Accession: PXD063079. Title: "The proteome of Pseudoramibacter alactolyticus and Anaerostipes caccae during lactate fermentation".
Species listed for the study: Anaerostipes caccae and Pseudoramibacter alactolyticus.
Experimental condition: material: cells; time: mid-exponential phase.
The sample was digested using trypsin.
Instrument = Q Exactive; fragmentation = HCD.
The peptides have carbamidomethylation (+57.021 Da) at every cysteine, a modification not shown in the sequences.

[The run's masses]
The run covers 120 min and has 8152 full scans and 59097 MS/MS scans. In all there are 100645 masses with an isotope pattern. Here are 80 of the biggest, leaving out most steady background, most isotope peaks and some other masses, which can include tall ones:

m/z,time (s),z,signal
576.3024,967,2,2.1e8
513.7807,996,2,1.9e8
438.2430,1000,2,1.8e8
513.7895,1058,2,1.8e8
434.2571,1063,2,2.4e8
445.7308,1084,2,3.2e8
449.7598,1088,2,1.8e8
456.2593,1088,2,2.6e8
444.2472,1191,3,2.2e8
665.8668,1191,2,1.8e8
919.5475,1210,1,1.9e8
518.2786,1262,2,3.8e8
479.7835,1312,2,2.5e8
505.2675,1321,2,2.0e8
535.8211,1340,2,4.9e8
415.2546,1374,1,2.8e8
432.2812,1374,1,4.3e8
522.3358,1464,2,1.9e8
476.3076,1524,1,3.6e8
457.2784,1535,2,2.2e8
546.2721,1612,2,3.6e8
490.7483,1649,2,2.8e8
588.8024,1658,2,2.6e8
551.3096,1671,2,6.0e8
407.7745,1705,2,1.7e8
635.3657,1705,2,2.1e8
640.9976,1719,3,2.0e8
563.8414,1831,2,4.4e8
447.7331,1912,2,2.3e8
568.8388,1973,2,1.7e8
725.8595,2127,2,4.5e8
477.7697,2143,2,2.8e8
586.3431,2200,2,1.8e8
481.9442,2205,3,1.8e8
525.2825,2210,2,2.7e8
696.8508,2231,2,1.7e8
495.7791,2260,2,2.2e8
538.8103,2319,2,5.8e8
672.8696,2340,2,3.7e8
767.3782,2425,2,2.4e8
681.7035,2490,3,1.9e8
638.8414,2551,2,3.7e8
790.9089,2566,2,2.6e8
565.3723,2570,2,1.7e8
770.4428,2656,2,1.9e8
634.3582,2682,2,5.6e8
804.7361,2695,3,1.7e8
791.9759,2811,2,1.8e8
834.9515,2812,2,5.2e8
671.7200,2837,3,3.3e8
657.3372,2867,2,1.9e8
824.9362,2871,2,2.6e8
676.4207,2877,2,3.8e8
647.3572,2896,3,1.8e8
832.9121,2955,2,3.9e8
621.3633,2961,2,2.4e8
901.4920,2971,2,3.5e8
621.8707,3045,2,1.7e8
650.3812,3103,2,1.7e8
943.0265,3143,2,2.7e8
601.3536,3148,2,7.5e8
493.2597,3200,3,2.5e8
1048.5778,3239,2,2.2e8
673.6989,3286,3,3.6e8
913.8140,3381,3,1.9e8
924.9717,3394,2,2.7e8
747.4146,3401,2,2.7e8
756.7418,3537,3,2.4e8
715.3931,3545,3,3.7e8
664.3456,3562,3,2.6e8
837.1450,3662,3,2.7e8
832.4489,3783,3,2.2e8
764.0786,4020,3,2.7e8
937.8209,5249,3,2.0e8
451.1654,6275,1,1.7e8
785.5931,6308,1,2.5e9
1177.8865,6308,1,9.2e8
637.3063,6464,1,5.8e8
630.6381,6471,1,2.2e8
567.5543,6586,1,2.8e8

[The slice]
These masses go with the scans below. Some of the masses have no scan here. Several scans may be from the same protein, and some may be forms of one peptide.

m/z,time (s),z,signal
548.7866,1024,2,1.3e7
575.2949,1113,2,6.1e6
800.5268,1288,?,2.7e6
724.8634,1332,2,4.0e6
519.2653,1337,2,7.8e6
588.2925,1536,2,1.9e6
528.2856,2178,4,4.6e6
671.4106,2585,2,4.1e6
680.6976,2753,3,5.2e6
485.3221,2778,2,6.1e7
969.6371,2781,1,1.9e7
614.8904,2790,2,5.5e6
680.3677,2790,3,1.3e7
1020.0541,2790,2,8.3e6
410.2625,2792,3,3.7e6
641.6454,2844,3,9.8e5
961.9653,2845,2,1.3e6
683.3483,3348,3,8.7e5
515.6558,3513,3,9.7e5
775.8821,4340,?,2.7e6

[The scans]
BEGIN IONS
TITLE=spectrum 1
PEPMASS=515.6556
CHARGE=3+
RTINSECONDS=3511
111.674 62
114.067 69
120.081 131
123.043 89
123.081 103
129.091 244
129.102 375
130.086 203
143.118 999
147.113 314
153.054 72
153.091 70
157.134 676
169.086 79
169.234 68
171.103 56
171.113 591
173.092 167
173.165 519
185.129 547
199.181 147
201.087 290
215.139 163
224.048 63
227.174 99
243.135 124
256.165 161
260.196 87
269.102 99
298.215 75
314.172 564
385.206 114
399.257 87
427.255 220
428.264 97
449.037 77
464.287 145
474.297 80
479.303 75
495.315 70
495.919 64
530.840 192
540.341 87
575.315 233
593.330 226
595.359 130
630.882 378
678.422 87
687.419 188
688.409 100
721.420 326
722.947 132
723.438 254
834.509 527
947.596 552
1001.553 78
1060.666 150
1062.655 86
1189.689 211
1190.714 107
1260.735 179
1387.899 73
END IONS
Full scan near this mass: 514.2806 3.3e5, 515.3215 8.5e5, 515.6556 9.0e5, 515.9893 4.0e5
What each peak is: immonium F (120.081), y1-H2O (129.102), y1-NH3 (130.086), a2 (143.118), y1 (147.113), int AI-CO (157.134), b2 (171.113), int AE-CO (173.092), int AI (185.129), int IL-CO (199.181), int AE (201.087), int EI-CO (215.139), int IL (227.174), int EI (243.135), int AIA (256.165), y2 (260.196), int IAE (314.172), int AIAE (385.206), int IAEI (427.255), y4 (464.287), y8^2+ (474.297), y9^2+ (530.840), y5-H2O (575.315), y5 (593.330), y10^2+ (595.359), y11^2+ (630.882), y12-H2O^2+ (678.422), y12^2+ (687.419), y6 (721.420), y13^2+ (722.947), y7 (834.509), y8 (947.596), y9 (1060.666), b10-H2O (1062.655), y11 (1260.735)
Candidate: VAIAEILLKEGFIK selected as M+1 [99%]
Source protein: Small ribosomal subunit protein uS8 (rpsH, B0MGV1, Anaerostipes caccae)

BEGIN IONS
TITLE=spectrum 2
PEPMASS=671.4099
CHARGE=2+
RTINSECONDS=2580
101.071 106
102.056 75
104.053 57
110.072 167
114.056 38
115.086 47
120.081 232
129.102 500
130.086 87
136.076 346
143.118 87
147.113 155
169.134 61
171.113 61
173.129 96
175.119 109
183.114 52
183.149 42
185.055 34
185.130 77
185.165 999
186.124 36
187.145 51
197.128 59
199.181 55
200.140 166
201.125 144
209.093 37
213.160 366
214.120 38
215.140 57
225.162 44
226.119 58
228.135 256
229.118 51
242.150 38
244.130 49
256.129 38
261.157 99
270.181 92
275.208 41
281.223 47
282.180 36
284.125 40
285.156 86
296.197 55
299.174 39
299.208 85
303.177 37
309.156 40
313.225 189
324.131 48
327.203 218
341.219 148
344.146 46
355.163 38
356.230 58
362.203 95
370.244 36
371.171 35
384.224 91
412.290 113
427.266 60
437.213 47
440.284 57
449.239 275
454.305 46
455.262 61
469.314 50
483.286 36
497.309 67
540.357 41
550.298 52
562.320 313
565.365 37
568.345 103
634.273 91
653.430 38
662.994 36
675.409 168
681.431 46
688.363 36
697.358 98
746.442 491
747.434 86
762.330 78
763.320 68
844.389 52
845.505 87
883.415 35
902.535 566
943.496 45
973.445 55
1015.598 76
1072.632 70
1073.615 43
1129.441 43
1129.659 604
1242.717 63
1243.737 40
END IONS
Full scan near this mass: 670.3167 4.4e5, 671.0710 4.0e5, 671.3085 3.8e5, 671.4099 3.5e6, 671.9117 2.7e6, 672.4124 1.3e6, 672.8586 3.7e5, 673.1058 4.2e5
What each peak is: y1-H2O (129.102), y1-NH3 (130.086), int LG-CO (143.118), y1 (147.113), int LG (171.113), int IS-CO (173.129), int IS-H2O (183.114), int AI (185.130), a2 (185.165), int IS (201.125), b2 (213.160), int LGG (228.135), y2-NH3 (244.130), y2 (261.157), b3 (270.181), int GGLG (285.156), a4 (299.208), b4 (327.203), int LGGL (341.219), y3 (362.203), a5 (412.290), b5 (440.284), y4 (449.239), a6 (469.314), b6 (497.309), y5 (562.320), y6 (675.409), y7 (746.442), y8 (845.505), y9 (902.535), y11 (1072.632), y12 (1129.659)
Candidate: VLGGLGVAIISTNK [99%]
Source protein: Small ribosomal subunit protein uS8 (rpsH, B0MGV1, Anaerostipes caccae)

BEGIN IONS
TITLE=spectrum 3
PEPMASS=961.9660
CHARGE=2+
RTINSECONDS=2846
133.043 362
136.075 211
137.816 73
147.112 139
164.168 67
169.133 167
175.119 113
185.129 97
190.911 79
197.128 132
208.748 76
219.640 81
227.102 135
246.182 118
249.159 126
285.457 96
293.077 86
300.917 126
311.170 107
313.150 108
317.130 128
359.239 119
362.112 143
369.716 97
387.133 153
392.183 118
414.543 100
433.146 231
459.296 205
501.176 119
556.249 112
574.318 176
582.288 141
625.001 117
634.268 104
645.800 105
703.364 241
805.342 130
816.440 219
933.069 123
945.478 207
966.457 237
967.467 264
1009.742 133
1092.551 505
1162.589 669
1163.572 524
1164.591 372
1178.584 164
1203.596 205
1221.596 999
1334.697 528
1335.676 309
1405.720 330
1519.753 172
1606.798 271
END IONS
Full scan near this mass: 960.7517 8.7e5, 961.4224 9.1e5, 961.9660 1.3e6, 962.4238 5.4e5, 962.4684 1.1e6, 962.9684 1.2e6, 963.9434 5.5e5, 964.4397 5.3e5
What each peak is: immonium C(cam) (133.043), y1 (147.112), int AI (185.129), y2 (246.182), b3 (317.130), int CSN (362.112), int CSNA (433.146), y4 (459.296), b5-NH3 (501.176), y5 (574.318), y6 (703.364), y7 (816.440), y8 (945.478), y9 (1092.551), y10-H2O (1203.596), y10 (1221.596), y11 (1334.697), y12 (1405.720), y13 (1519.753), y14 (1606.798)
Candidate: GVCSNAIEFEIEDNVVK [99%]
Source protein: ribonucleoside-diphosphate reductase (ANACAC_02843, B0MH81, Anaerostipes caccae)

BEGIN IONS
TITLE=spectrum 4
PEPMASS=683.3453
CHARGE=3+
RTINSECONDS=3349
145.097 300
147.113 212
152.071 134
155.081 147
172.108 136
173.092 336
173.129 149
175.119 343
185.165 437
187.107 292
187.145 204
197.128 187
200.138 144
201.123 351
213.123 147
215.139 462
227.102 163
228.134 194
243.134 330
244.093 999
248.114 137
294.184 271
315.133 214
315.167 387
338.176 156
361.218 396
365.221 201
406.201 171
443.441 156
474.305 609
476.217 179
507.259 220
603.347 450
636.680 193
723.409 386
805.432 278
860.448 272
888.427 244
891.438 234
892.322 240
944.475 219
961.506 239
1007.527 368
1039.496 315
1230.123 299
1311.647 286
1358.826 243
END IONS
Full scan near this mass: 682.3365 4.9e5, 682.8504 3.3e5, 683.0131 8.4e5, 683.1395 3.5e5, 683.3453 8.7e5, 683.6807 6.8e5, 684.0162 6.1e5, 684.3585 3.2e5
What each peak is: no ion series assigned
Candidate: none found

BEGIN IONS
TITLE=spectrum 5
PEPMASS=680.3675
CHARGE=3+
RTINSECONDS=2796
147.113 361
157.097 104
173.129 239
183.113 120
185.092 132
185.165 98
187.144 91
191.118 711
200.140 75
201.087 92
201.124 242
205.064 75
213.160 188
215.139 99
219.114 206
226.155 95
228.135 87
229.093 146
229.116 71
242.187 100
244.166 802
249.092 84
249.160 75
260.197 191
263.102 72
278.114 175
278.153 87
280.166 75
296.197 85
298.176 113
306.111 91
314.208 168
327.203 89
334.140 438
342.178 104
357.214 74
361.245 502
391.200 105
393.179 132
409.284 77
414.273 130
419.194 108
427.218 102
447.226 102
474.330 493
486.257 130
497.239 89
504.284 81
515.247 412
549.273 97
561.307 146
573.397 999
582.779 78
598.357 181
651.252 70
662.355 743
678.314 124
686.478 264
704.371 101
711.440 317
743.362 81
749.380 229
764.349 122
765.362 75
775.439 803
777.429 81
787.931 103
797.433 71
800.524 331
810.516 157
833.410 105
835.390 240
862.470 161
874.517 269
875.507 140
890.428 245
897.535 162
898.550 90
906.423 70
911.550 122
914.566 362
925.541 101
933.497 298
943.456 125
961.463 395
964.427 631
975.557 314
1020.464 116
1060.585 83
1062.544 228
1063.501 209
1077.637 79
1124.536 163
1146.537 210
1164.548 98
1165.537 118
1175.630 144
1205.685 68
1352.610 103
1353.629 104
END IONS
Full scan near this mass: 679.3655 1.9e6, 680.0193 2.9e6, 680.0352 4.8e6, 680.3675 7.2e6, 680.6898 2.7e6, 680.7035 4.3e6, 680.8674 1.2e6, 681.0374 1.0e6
What each peak is: y1 (147.113), a2 (191.118), b2 (219.114), y2-H2O (242.187), y2 (260.197), int VIT-H2O (296.197), int VIT (314.208), int NIV (327.203), b3 (334.140), int NNI (342.178), int DIK (357.214), y3 (361.245), b4 (447.226), y4 (474.330), int DIKE (486.257), int FDIK (504.284), y5 (573.397), y6 (686.478), b6 (704.371), y14-NH3^2+ (787.931), y7 (800.524), b7 (833.410), b8 (890.428), y8-NH3 (897.535), y8 (914.566), b9-H2O (943.456), b9 (961.463), y9 (1077.637), b10 (1124.536), y11 (1205.685), b12 (1352.610)
Candidate: AFDIKEEGAYNNIVITLK selected as M+1 [99%]
Source protein: Small ribosomal subunit protein uS8 (rpsH, B0MGV1, Anaerostipes caccae)

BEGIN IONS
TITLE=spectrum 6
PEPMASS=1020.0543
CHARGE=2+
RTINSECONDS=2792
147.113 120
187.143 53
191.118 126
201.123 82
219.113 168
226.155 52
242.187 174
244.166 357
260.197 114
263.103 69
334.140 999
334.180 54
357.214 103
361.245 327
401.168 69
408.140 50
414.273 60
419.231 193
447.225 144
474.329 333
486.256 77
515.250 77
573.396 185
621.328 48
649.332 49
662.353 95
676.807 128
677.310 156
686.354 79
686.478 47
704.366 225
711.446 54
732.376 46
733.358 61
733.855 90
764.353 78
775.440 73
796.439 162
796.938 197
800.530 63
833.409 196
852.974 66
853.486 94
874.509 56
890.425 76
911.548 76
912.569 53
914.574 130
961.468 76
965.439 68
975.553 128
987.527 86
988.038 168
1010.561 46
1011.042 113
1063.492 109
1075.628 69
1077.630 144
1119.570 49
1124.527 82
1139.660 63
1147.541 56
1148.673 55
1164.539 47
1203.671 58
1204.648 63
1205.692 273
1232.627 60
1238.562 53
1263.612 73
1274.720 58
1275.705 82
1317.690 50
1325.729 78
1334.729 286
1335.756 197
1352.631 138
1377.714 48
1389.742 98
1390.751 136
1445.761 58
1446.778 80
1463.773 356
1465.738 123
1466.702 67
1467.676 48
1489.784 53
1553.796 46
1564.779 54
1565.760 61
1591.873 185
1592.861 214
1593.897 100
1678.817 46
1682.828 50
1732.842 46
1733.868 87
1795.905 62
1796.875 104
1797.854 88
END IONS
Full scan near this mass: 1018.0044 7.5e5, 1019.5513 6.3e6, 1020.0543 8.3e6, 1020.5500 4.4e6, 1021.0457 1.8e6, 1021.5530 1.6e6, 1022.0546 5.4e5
What each peak is: y1 (147.113), a2 (191.118), b2 (219.113), y2-H2O (242.187), y2 (260.197), int FD (263.103), b3 (334.140), int DIK (357.214), y3 (361.245), a4 (419.231), b4 (447.225), y4 (474.329), int DIKE (486.256), y5 (573.396), b12^2+ (676.807), b12^2+ isotope (677.310), b6-H2O (686.354), y6 (686.478), b6 (704.366), b13^2+ (733.358), b13^2+ isotope (733.855), y14^2+ (796.439), y14^2+ isotope (796.938), y7 (800.530), b7 (833.409), y15^2+ (852.974), b8 (890.425), y8 (914.574), b9 (961.468), parent-NH3^2+ (1011.042), y9 (1077.630), b10 (1124.527), y10 (1148.673), y11 (1205.692), b11 (1238.562), y12-NH3 (1317.690), y12 (1334.729), b12 (1352.631), y13-H2O (1445.761), y13 (1463.773), b14 (1564.779), y14 (1591.873)
Candidate: AFDIKEEGAYNNIVITLK selected as M+1 [99%]
Source protein: Small ribosomal subunit protein uS8 (rpsH, B0MGV1, Anaerostipes caccae)

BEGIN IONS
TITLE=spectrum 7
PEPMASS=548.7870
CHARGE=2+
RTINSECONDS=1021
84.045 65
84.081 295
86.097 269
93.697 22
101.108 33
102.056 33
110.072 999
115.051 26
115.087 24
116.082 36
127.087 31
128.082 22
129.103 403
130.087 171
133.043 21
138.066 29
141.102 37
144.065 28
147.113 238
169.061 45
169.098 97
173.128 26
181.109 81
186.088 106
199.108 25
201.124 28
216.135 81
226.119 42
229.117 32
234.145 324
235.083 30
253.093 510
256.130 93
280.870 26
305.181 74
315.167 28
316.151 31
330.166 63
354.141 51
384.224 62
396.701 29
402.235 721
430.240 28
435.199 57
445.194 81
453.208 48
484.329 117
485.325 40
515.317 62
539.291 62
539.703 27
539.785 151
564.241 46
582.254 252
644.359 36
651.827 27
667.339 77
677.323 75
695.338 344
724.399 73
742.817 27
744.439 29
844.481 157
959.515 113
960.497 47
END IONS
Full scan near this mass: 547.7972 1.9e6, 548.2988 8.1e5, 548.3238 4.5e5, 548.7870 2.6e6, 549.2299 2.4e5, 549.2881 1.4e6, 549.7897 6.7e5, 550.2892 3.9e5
What each peak is: immonium E-H2O (84.045), immonium K-NH3 (84.081), immonium L/I (86.097), immonium K (101.108), immonium E (102.056), immonium H (110.072), y1-H2O (129.103), y1-NH3 (130.087), int PA-CO (141.102), y1 (147.113), int PA (169.098), int TV-CO (173.128), int TV (201.124), y2-H2O (216.135), int VE (229.117), y2 (234.145), b2-H2O (235.083), b2 (253.093), int PAS (256.130), y3 (305.181), int DTV (316.151), int TVE (330.166), b3 (354.141), y4-H2O (384.224), b7^2+ (396.701), y4 (402.235), b4-H2O (435.199), int DTVE (445.194), b4 (453.208), y5 (515.317), parent-H2O^2+ (539.785), b5-H2O (564.241), b5 (582.254), y6 (644.359), a6 (667.339), b6-H2O (677.323), b6 (695.338), y8 (844.481), y9 (959.515)
Candidate: HDTVEIPASK [99%]
Source protein: Small ribosomal subunit protein uS8 (rpsH, B0MGV1, Anaerostipes caccae)

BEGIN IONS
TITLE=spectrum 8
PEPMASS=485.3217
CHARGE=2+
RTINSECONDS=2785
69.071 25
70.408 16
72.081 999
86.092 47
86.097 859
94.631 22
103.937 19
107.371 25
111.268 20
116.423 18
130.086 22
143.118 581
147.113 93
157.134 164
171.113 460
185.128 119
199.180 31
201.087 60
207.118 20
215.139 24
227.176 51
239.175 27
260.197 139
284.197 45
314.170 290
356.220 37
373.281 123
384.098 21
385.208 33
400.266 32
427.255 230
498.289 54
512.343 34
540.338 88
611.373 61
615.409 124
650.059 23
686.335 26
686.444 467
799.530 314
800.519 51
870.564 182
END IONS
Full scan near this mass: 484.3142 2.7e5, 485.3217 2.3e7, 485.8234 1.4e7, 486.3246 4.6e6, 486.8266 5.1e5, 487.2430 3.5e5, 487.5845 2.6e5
What each peak is: immonium V (72.081), immonium L/I (86.097), y1-NH3 (130.086), a2 (143.118), y1 (147.113), int AI-CO (157.134), b2 (171.113), int AI (185.128), int IL-CO (199.180), int AE (201.087), int IL (227.176), y2 (260.197), b3 (284.197), int IAE (314.170), int EIL (356.220), y3 (373.281), int AIAE (385.208), y7^2+ (400.266), int IAEI (427.255), y5 (615.409), y6 (686.444), y7 (799.530), y8 (870.564)
Candidate: VAIAEILLK [99%]
Source protein: Small ribosomal subunit protein uS8 (rpsH, B0MGV1, Anaerostipes caccae)

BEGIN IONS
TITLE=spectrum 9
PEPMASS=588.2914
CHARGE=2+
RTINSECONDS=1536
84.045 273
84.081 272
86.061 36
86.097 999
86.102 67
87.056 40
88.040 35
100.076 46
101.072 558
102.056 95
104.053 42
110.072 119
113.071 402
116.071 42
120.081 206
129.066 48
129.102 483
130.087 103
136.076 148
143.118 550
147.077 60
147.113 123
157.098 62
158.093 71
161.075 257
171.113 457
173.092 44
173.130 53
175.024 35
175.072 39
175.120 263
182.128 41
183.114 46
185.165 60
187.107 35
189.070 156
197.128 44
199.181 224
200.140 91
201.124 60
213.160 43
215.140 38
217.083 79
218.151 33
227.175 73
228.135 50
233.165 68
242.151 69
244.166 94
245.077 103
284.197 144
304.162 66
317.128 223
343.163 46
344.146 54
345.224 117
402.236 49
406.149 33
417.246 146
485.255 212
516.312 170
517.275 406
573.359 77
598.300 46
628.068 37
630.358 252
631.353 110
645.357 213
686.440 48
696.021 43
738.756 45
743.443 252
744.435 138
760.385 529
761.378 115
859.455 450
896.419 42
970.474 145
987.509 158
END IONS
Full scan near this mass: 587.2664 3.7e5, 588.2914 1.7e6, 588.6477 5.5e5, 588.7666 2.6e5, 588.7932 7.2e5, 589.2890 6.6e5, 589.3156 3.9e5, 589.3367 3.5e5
What each peak is: immonium E-H2O (84.045), immonium L/I (86.097), immonium D (88.040), immonium Q (101.072), immonium E (102.056), immonium M (104.053), y1-NH3 (158.093), a2 (161.075), y1 (175.120), b2 (189.070), y2 (304.162), b3 (317.128), int QVD (343.163), int VDE (344.146), y3 (417.246), y8-H2O^2+ (485.255), y4 (516.312), y5 (645.357), y6 (760.385), y7 (859.455), y8-NH3 (970.474), y8 (987.509)
Candidate: GMQVDEVIER [99%]
Source protein: ribonucleoside-diphosphate reductase (ANACAC_02843, B0MH81, Anaerostipes caccae)

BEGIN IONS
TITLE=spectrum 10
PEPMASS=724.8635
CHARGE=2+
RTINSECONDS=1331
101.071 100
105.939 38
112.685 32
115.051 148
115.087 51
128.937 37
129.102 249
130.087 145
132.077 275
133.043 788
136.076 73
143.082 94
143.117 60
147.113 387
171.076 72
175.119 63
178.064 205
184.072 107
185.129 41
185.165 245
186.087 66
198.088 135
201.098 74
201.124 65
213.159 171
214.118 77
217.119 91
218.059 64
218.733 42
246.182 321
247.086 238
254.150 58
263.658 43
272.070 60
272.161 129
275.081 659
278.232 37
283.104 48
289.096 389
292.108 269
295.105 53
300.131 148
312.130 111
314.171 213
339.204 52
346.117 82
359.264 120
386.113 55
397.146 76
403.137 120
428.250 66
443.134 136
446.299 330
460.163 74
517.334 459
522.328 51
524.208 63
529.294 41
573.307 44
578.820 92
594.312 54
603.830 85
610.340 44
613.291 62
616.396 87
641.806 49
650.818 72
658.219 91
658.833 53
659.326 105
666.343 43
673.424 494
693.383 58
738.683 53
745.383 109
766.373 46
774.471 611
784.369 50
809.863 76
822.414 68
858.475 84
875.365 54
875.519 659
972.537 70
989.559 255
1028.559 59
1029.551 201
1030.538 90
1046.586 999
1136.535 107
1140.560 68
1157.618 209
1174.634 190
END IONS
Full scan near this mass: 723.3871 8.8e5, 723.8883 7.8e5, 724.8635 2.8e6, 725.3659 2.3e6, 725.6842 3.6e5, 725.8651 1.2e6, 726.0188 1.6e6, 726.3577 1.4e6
What each peak is: immonium Q (101.071), b2 (115.051), y1-H2O (129.102), y1-NH3 (130.087), immonium C(cam) (133.043), y1 (147.113), int LV-CO (185.165), int QG (186.087), int SL (201.124), int LV (213.159), int GC (218.059), y2 (246.182), a3 (247.086), int ASL-H2O (254.150), int ASL (272.161), b3 (275.081), int CQ (289.096), int QGN (300.131), int GCQ (346.117), y3 (359.264), b4-NH3 (386.113), b4 (403.137), b5-NH3 (443.134), y4 (446.299), b5 (460.163), y5 (517.334), y12-H2O^2+ (578.820), y6 (616.396), b7-NH3 (658.219), y13-H2O^2+ (658.833), y13-NH3^2+ (659.326), y7 (673.424), y8 (774.471), y9 (875.519), y10-NH3 (972.537), y10 (989.559), y11-H2O (1028.559), y11-NH3 (1029.551), y11 (1046.586), y12-NH3 (1157.618), y12 (1174.634)
Candidate: GGCQGNTTGVASLVK [99%]
Source protein: ribonucleoside-diphosphate reductase (ANACAC_02843, B0MH81, Anaerostipes caccae)

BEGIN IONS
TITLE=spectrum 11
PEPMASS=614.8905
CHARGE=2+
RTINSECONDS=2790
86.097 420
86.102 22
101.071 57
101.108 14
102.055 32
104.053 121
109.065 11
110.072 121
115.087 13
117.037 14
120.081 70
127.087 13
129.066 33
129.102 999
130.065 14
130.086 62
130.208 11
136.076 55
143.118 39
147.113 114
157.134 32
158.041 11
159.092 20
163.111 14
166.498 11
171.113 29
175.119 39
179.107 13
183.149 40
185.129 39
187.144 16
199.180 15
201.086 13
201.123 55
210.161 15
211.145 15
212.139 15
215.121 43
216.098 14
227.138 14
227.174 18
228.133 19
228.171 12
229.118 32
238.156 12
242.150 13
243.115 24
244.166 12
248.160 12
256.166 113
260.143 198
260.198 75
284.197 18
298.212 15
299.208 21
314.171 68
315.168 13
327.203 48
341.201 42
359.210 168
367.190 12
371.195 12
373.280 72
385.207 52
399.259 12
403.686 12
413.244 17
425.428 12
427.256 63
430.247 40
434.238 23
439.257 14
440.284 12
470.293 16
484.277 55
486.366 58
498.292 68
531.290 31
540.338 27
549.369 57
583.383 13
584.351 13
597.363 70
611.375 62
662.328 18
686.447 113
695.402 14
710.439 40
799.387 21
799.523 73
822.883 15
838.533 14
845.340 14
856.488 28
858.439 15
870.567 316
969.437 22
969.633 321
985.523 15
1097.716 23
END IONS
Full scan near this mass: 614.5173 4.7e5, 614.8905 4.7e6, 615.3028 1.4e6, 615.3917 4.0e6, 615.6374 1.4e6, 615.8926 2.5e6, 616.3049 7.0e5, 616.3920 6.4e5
Against scan 8, the neutral mass is about 259.14 Da heavier. The peaks in common include scan 8's y1, y2, y3, y6, y7 and y8. Moved by the same mass: that scan's b2 to 430.247 (b4 here).
What each peak is: immonium L/I (86.097), immonium K (101.108), immonium E (102.055), immonium M (104.053), y1-H2O (129.102), y1-NH3 (130.086), int VA-CO (143.118), y1 (147.113), int AI-CO (157.134), int VA (171.113), int AI (185.129), int IL-CO (199.180), int AE (201.086), int IL (227.174), int KV (228.171), b2-NH3 (243.115), int AIA (256.166), b2 (260.143), y2 (260.198), int VAI (284.197), int KVA (299.208), int IAE (314.171), b3-H2O (341.201), b3 (359.210), y3 (373.280), int AIAE (385.207), int IAEI (427.256), b4 (430.247), y4 (486.366), y10^2+ (549.369), y6 (686.447), y7 (799.523), b8 (856.488), y8 (870.567), y9 (969.633), y10 (1097.716)
Candidate: MKVAIAEILLK [99%]
Source protein: Small ribosomal subunit protein uS8 (rpsH, B0MGV1, Anaerostipes caccae)

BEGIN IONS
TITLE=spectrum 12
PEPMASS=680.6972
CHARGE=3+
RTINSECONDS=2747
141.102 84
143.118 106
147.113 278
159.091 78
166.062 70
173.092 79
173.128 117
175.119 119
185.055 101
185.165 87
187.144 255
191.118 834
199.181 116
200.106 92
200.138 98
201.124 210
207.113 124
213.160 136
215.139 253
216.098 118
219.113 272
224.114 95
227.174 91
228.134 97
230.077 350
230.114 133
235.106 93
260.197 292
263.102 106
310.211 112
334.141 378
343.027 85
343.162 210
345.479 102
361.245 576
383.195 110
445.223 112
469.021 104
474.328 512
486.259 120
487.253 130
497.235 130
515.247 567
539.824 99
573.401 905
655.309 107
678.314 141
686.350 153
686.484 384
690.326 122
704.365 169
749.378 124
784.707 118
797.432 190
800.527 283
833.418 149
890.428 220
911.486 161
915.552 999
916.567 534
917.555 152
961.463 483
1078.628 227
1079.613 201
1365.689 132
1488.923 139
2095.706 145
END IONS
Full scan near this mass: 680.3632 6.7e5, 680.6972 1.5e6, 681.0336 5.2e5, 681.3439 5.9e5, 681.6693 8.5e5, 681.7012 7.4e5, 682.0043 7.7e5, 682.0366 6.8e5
What each peak is: y1 (147.113), int IV-CO (185.165), int IT-CO (187.144), a2 (191.118), int NI-CO (200.138), int IV (213.160), int IT (215.139), b2 (219.113), int NI (228.134), int N[Deamidated]N (230.077), y2 (260.197), int FD (263.102), b3 (334.141), int N[Deamidated]NI (343.162), y3 (361.245), y4 (474.328), int DIKE (486.259), y5 (573.401), b6-H2O (686.350), y6 (686.484), b6 (704.365), y7 (800.527), b7 (833.418), b8 (890.428), y8 (915.552), b9 (961.463), y9 (1078.628)
Candidate: AFDIKEEGAYN[Deamidated]NIVITLK selected as M+1 [85%]
Source protein: Small ribosomal subunit protein uS8 (rpsH, B0MGV1, Anaerostipes caccae)

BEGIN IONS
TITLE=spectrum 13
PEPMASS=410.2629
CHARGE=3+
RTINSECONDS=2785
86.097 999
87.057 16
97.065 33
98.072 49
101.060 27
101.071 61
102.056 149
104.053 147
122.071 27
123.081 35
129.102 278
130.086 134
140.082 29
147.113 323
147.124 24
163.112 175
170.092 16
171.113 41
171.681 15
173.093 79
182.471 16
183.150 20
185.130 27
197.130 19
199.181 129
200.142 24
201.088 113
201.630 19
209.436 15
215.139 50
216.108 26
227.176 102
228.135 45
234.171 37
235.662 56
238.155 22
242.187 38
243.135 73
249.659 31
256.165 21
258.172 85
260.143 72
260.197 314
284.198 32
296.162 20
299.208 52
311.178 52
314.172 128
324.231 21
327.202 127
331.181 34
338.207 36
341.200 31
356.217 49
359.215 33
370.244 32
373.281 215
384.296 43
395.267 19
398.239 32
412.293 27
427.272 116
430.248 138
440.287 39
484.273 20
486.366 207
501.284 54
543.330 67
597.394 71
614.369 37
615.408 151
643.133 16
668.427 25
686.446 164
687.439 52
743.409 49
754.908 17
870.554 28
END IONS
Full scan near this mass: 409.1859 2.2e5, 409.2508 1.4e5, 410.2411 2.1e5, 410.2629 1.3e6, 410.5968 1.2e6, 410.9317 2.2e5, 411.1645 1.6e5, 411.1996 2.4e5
The same neutral mass as scan 11, at another charge and at about the same time. Recurring here: that scan's b2, b3, b4, y1, y2, y3, y4 and y6.
What each peak is: immonium L/I (86.097), immonium E (102.056), immonium M (104.053), y1-H2O (129.102), y1-NH3 (130.086), y1 (147.113), int VA (171.113), int AE-CO (173.093), int AI (185.130), int IL-CO (199.181), int AE (201.088), int EI-CO (215.139), int IL (227.176), y2-H2O (242.187), int EI (243.135), int AIA (256.165), b2 (260.143), y2 (260.197), int VAI (284.198), int IAE-H2O (296.162), int KVA (299.208), int IAE (314.172), int EIL-H2O (338.207), b3-H2O (341.200), int EIL (356.217), b3 (359.215), y3 (373.281), int KVAI (412.293), y8-NH3^2+ (427.272), b4 (430.248), y4 (486.366), b5 (543.330), y5-H2O (597.394), b6 (614.369), y5 (615.408), y6-H2O (668.427), y6 (686.446), b7 (743.409)
Candidate: MKVAIAEILLK [99%]
Source protein: Small ribosomal subunit protein uS8 (rpsH, B0MGV1, Anaerostipes caccae)

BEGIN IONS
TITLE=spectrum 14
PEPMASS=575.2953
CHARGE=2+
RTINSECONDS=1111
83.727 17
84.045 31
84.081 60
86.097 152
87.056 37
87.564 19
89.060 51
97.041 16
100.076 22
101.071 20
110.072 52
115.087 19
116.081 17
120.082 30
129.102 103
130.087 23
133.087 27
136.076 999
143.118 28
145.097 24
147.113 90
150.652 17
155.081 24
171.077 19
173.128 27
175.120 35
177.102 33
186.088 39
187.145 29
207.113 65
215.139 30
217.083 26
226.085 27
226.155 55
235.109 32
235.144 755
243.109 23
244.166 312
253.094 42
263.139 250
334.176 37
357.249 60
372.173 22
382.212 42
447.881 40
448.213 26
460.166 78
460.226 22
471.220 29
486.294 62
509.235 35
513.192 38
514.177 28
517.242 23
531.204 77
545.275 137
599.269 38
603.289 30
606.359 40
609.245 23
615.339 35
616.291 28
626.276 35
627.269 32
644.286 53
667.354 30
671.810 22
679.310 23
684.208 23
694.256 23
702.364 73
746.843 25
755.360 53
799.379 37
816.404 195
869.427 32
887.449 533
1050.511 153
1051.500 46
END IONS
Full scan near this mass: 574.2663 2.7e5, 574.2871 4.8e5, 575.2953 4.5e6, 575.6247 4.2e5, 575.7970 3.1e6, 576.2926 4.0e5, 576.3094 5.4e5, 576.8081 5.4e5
What each peak is: immonium E-H2O (84.045), immonium K-NH3 (84.081), immonium L/I (86.097), immonium N (87.056), y1-H2O (129.102), y1-NH3 (130.087), immonium Y (136.076), y1 (147.113), int AN (186.088), int YA-CO (207.113), int SE (217.083), y2-H2O (226.155), int YA (235.109), a2 (235.144), y2 (244.166), b2 (263.139), b3 (334.176), y3 (357.249), int EEL (372.173), b4 (448.213), int NSEE (460.166), y4 (486.294), b5-H2O (517.242), y5 (615.339), y6 (702.364), y7-NH3 (799.379), y7 (816.404), y8-H2O (869.427), y8 (887.449), y9 (1050.511)
Candidate: VYANSEELPK [99%]
Source protein: Small ribosomal subunit protein uS8 (rpsH, B0MGV1, Anaerostipes caccae)

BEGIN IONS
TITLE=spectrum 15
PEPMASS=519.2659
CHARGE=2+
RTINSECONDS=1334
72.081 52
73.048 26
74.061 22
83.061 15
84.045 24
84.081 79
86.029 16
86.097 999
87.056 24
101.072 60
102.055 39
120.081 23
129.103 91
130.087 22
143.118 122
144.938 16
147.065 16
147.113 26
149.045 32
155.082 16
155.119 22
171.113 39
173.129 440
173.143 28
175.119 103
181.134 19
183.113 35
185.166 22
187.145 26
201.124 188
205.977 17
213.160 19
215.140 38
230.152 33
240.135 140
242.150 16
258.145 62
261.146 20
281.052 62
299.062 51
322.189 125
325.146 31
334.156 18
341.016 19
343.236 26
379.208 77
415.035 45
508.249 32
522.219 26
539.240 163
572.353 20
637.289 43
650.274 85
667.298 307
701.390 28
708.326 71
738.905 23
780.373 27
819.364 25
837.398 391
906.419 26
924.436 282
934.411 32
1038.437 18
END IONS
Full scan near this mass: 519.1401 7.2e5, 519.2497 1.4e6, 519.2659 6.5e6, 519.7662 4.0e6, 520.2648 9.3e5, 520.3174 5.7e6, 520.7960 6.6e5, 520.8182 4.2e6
What each peak is: immonium Q-NH3 (84.045), immonium L/I (86.097), immonium Q (101.072), immonium F (120.081), int GI-CO (143.118), int GI (171.113), a2 (173.129), y1 (175.119), b2-H2O (183.113), b2 (201.124), a3 (230.152), b3-H2O (240.135), int IQ (242.150), b3 (258.145), y2 (322.189), y5^2+ (334.156), y3 (379.208), y4-NH3 (522.219), y4 (539.240), y5-NH3 (650.274), y5 (667.298), y7 (837.398), y8-H2O (906.419), y8 (924.436)
Candidate: LSGIQCGFR [99%]
Source protein: ribonucleoside-diphosphate reductase (ANACAC_02843, B0MH81, Anaerostipes caccae)

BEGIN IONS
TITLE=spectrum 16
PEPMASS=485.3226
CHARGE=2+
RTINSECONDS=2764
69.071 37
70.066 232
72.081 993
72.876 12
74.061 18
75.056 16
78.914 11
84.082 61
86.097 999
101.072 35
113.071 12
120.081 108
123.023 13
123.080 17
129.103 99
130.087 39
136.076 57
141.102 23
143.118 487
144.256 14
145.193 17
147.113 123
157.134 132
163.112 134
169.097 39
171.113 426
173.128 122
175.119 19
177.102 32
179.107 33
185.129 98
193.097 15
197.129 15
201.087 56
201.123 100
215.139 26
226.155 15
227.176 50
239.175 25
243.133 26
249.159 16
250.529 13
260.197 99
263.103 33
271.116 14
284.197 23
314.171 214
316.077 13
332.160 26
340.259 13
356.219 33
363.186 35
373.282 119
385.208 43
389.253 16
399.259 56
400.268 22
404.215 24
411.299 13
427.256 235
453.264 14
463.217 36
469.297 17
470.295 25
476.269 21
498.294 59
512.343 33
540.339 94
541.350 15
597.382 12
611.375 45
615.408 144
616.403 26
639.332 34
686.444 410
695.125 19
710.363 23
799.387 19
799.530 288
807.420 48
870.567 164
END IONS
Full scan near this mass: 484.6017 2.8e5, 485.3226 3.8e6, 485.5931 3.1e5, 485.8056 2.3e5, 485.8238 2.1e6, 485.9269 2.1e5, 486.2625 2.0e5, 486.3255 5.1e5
The same precursor as scan 8 and at about the same time. Shared peaks include scan 8's y1, y2, y3, y5, y6, y7, y7^2+ and y8.
What each peak is: immonium V (72.081), immonium K-NH3 (84.082), immonium L/I (86.097), y1-H2O (129.103), y1-NH3 (130.087), a2 (143.118), y1 (147.113), int AI-CO (157.134), b2 (171.113), int AI (185.129), int AE (201.087), int EI-CO (215.139), int IL (227.176), int EI (243.133), y2 (260.197), b3 (284.197), int IAE (314.171), int ILL (340.259), int EIL (356.219), y3 (373.282), int AIAE (385.208), y7^2+ (400.268), int IAEI (427.256), y5 (615.408), y6 (686.444), y7 (799.530), y8 (870.567)
Candidate: VAIAEILLK [99%]
Source protein: Small ribosomal subunit protein uS8 (rpsH, B0MGV1, Anaerostipes caccae)

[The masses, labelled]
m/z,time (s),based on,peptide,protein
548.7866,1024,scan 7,HDTVEIPASK,rpsH
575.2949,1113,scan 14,VYANSEELPK,rpsH
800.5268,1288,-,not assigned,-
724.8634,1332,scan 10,GGCQGNTTGVASLVK,ribonucleoside-diphosphate reductase (B0MH81)
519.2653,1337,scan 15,LSGIQCGFR,ribonucleoside-diphosphate reductase (B0MH81)
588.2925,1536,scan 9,GMQVDEVIER,ribonucleoside-diphosphate reductase (B0MH81)
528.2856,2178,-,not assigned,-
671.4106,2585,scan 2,VLGGLGVAIISTNK,rpsH
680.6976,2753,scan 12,AFDIKEEGAYN[Deamidated]NIVITLK selected as M+1,rpsH
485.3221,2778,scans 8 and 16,VAIAEILLK,rpsH
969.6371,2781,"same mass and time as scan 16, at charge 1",VAIAEILLK,rpsH
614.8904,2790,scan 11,MKVAIAEILLK,rpsH
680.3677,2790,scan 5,AFDIKEEGAYNNIVITLK selected as M+1,rpsH
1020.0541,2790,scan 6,AFDIKEEGAYNNIVITLK selected as M+1,rpsH
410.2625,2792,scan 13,MKVAIAEILLK,rpsH
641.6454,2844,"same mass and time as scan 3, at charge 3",GVCSNAIEFEIEDNVVK,ribonucleoside-diphosphate reductase (B0MH81)
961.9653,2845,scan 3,GVCSNAIEFEIEDNVVK,ribonucleoside-diphosphate reductase (B0MH81)
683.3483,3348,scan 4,not assigned,-
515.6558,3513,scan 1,VAIAEILLKEGFIK selected as M+1,rpsH
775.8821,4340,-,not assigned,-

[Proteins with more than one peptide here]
- Scans 1, 2, 5, 6, 7, 8, 11, 12, 13, 14 and 16: 7 peptides of Small ribosomal subunit protein uS8 (rpsH, B0MGV1, Anaerostipes caccae). These scans cover residues 22-65 and 88-111 of its 133 residues.
- Scans 3, 9, 10 and 15: 4 peptides of ribonucleoside-diphosphate reductase (ANACAC_02843, B0MH81, Anaerostipes caccae). These scans cover residues 7-23 and 29-62 of its 81 residues.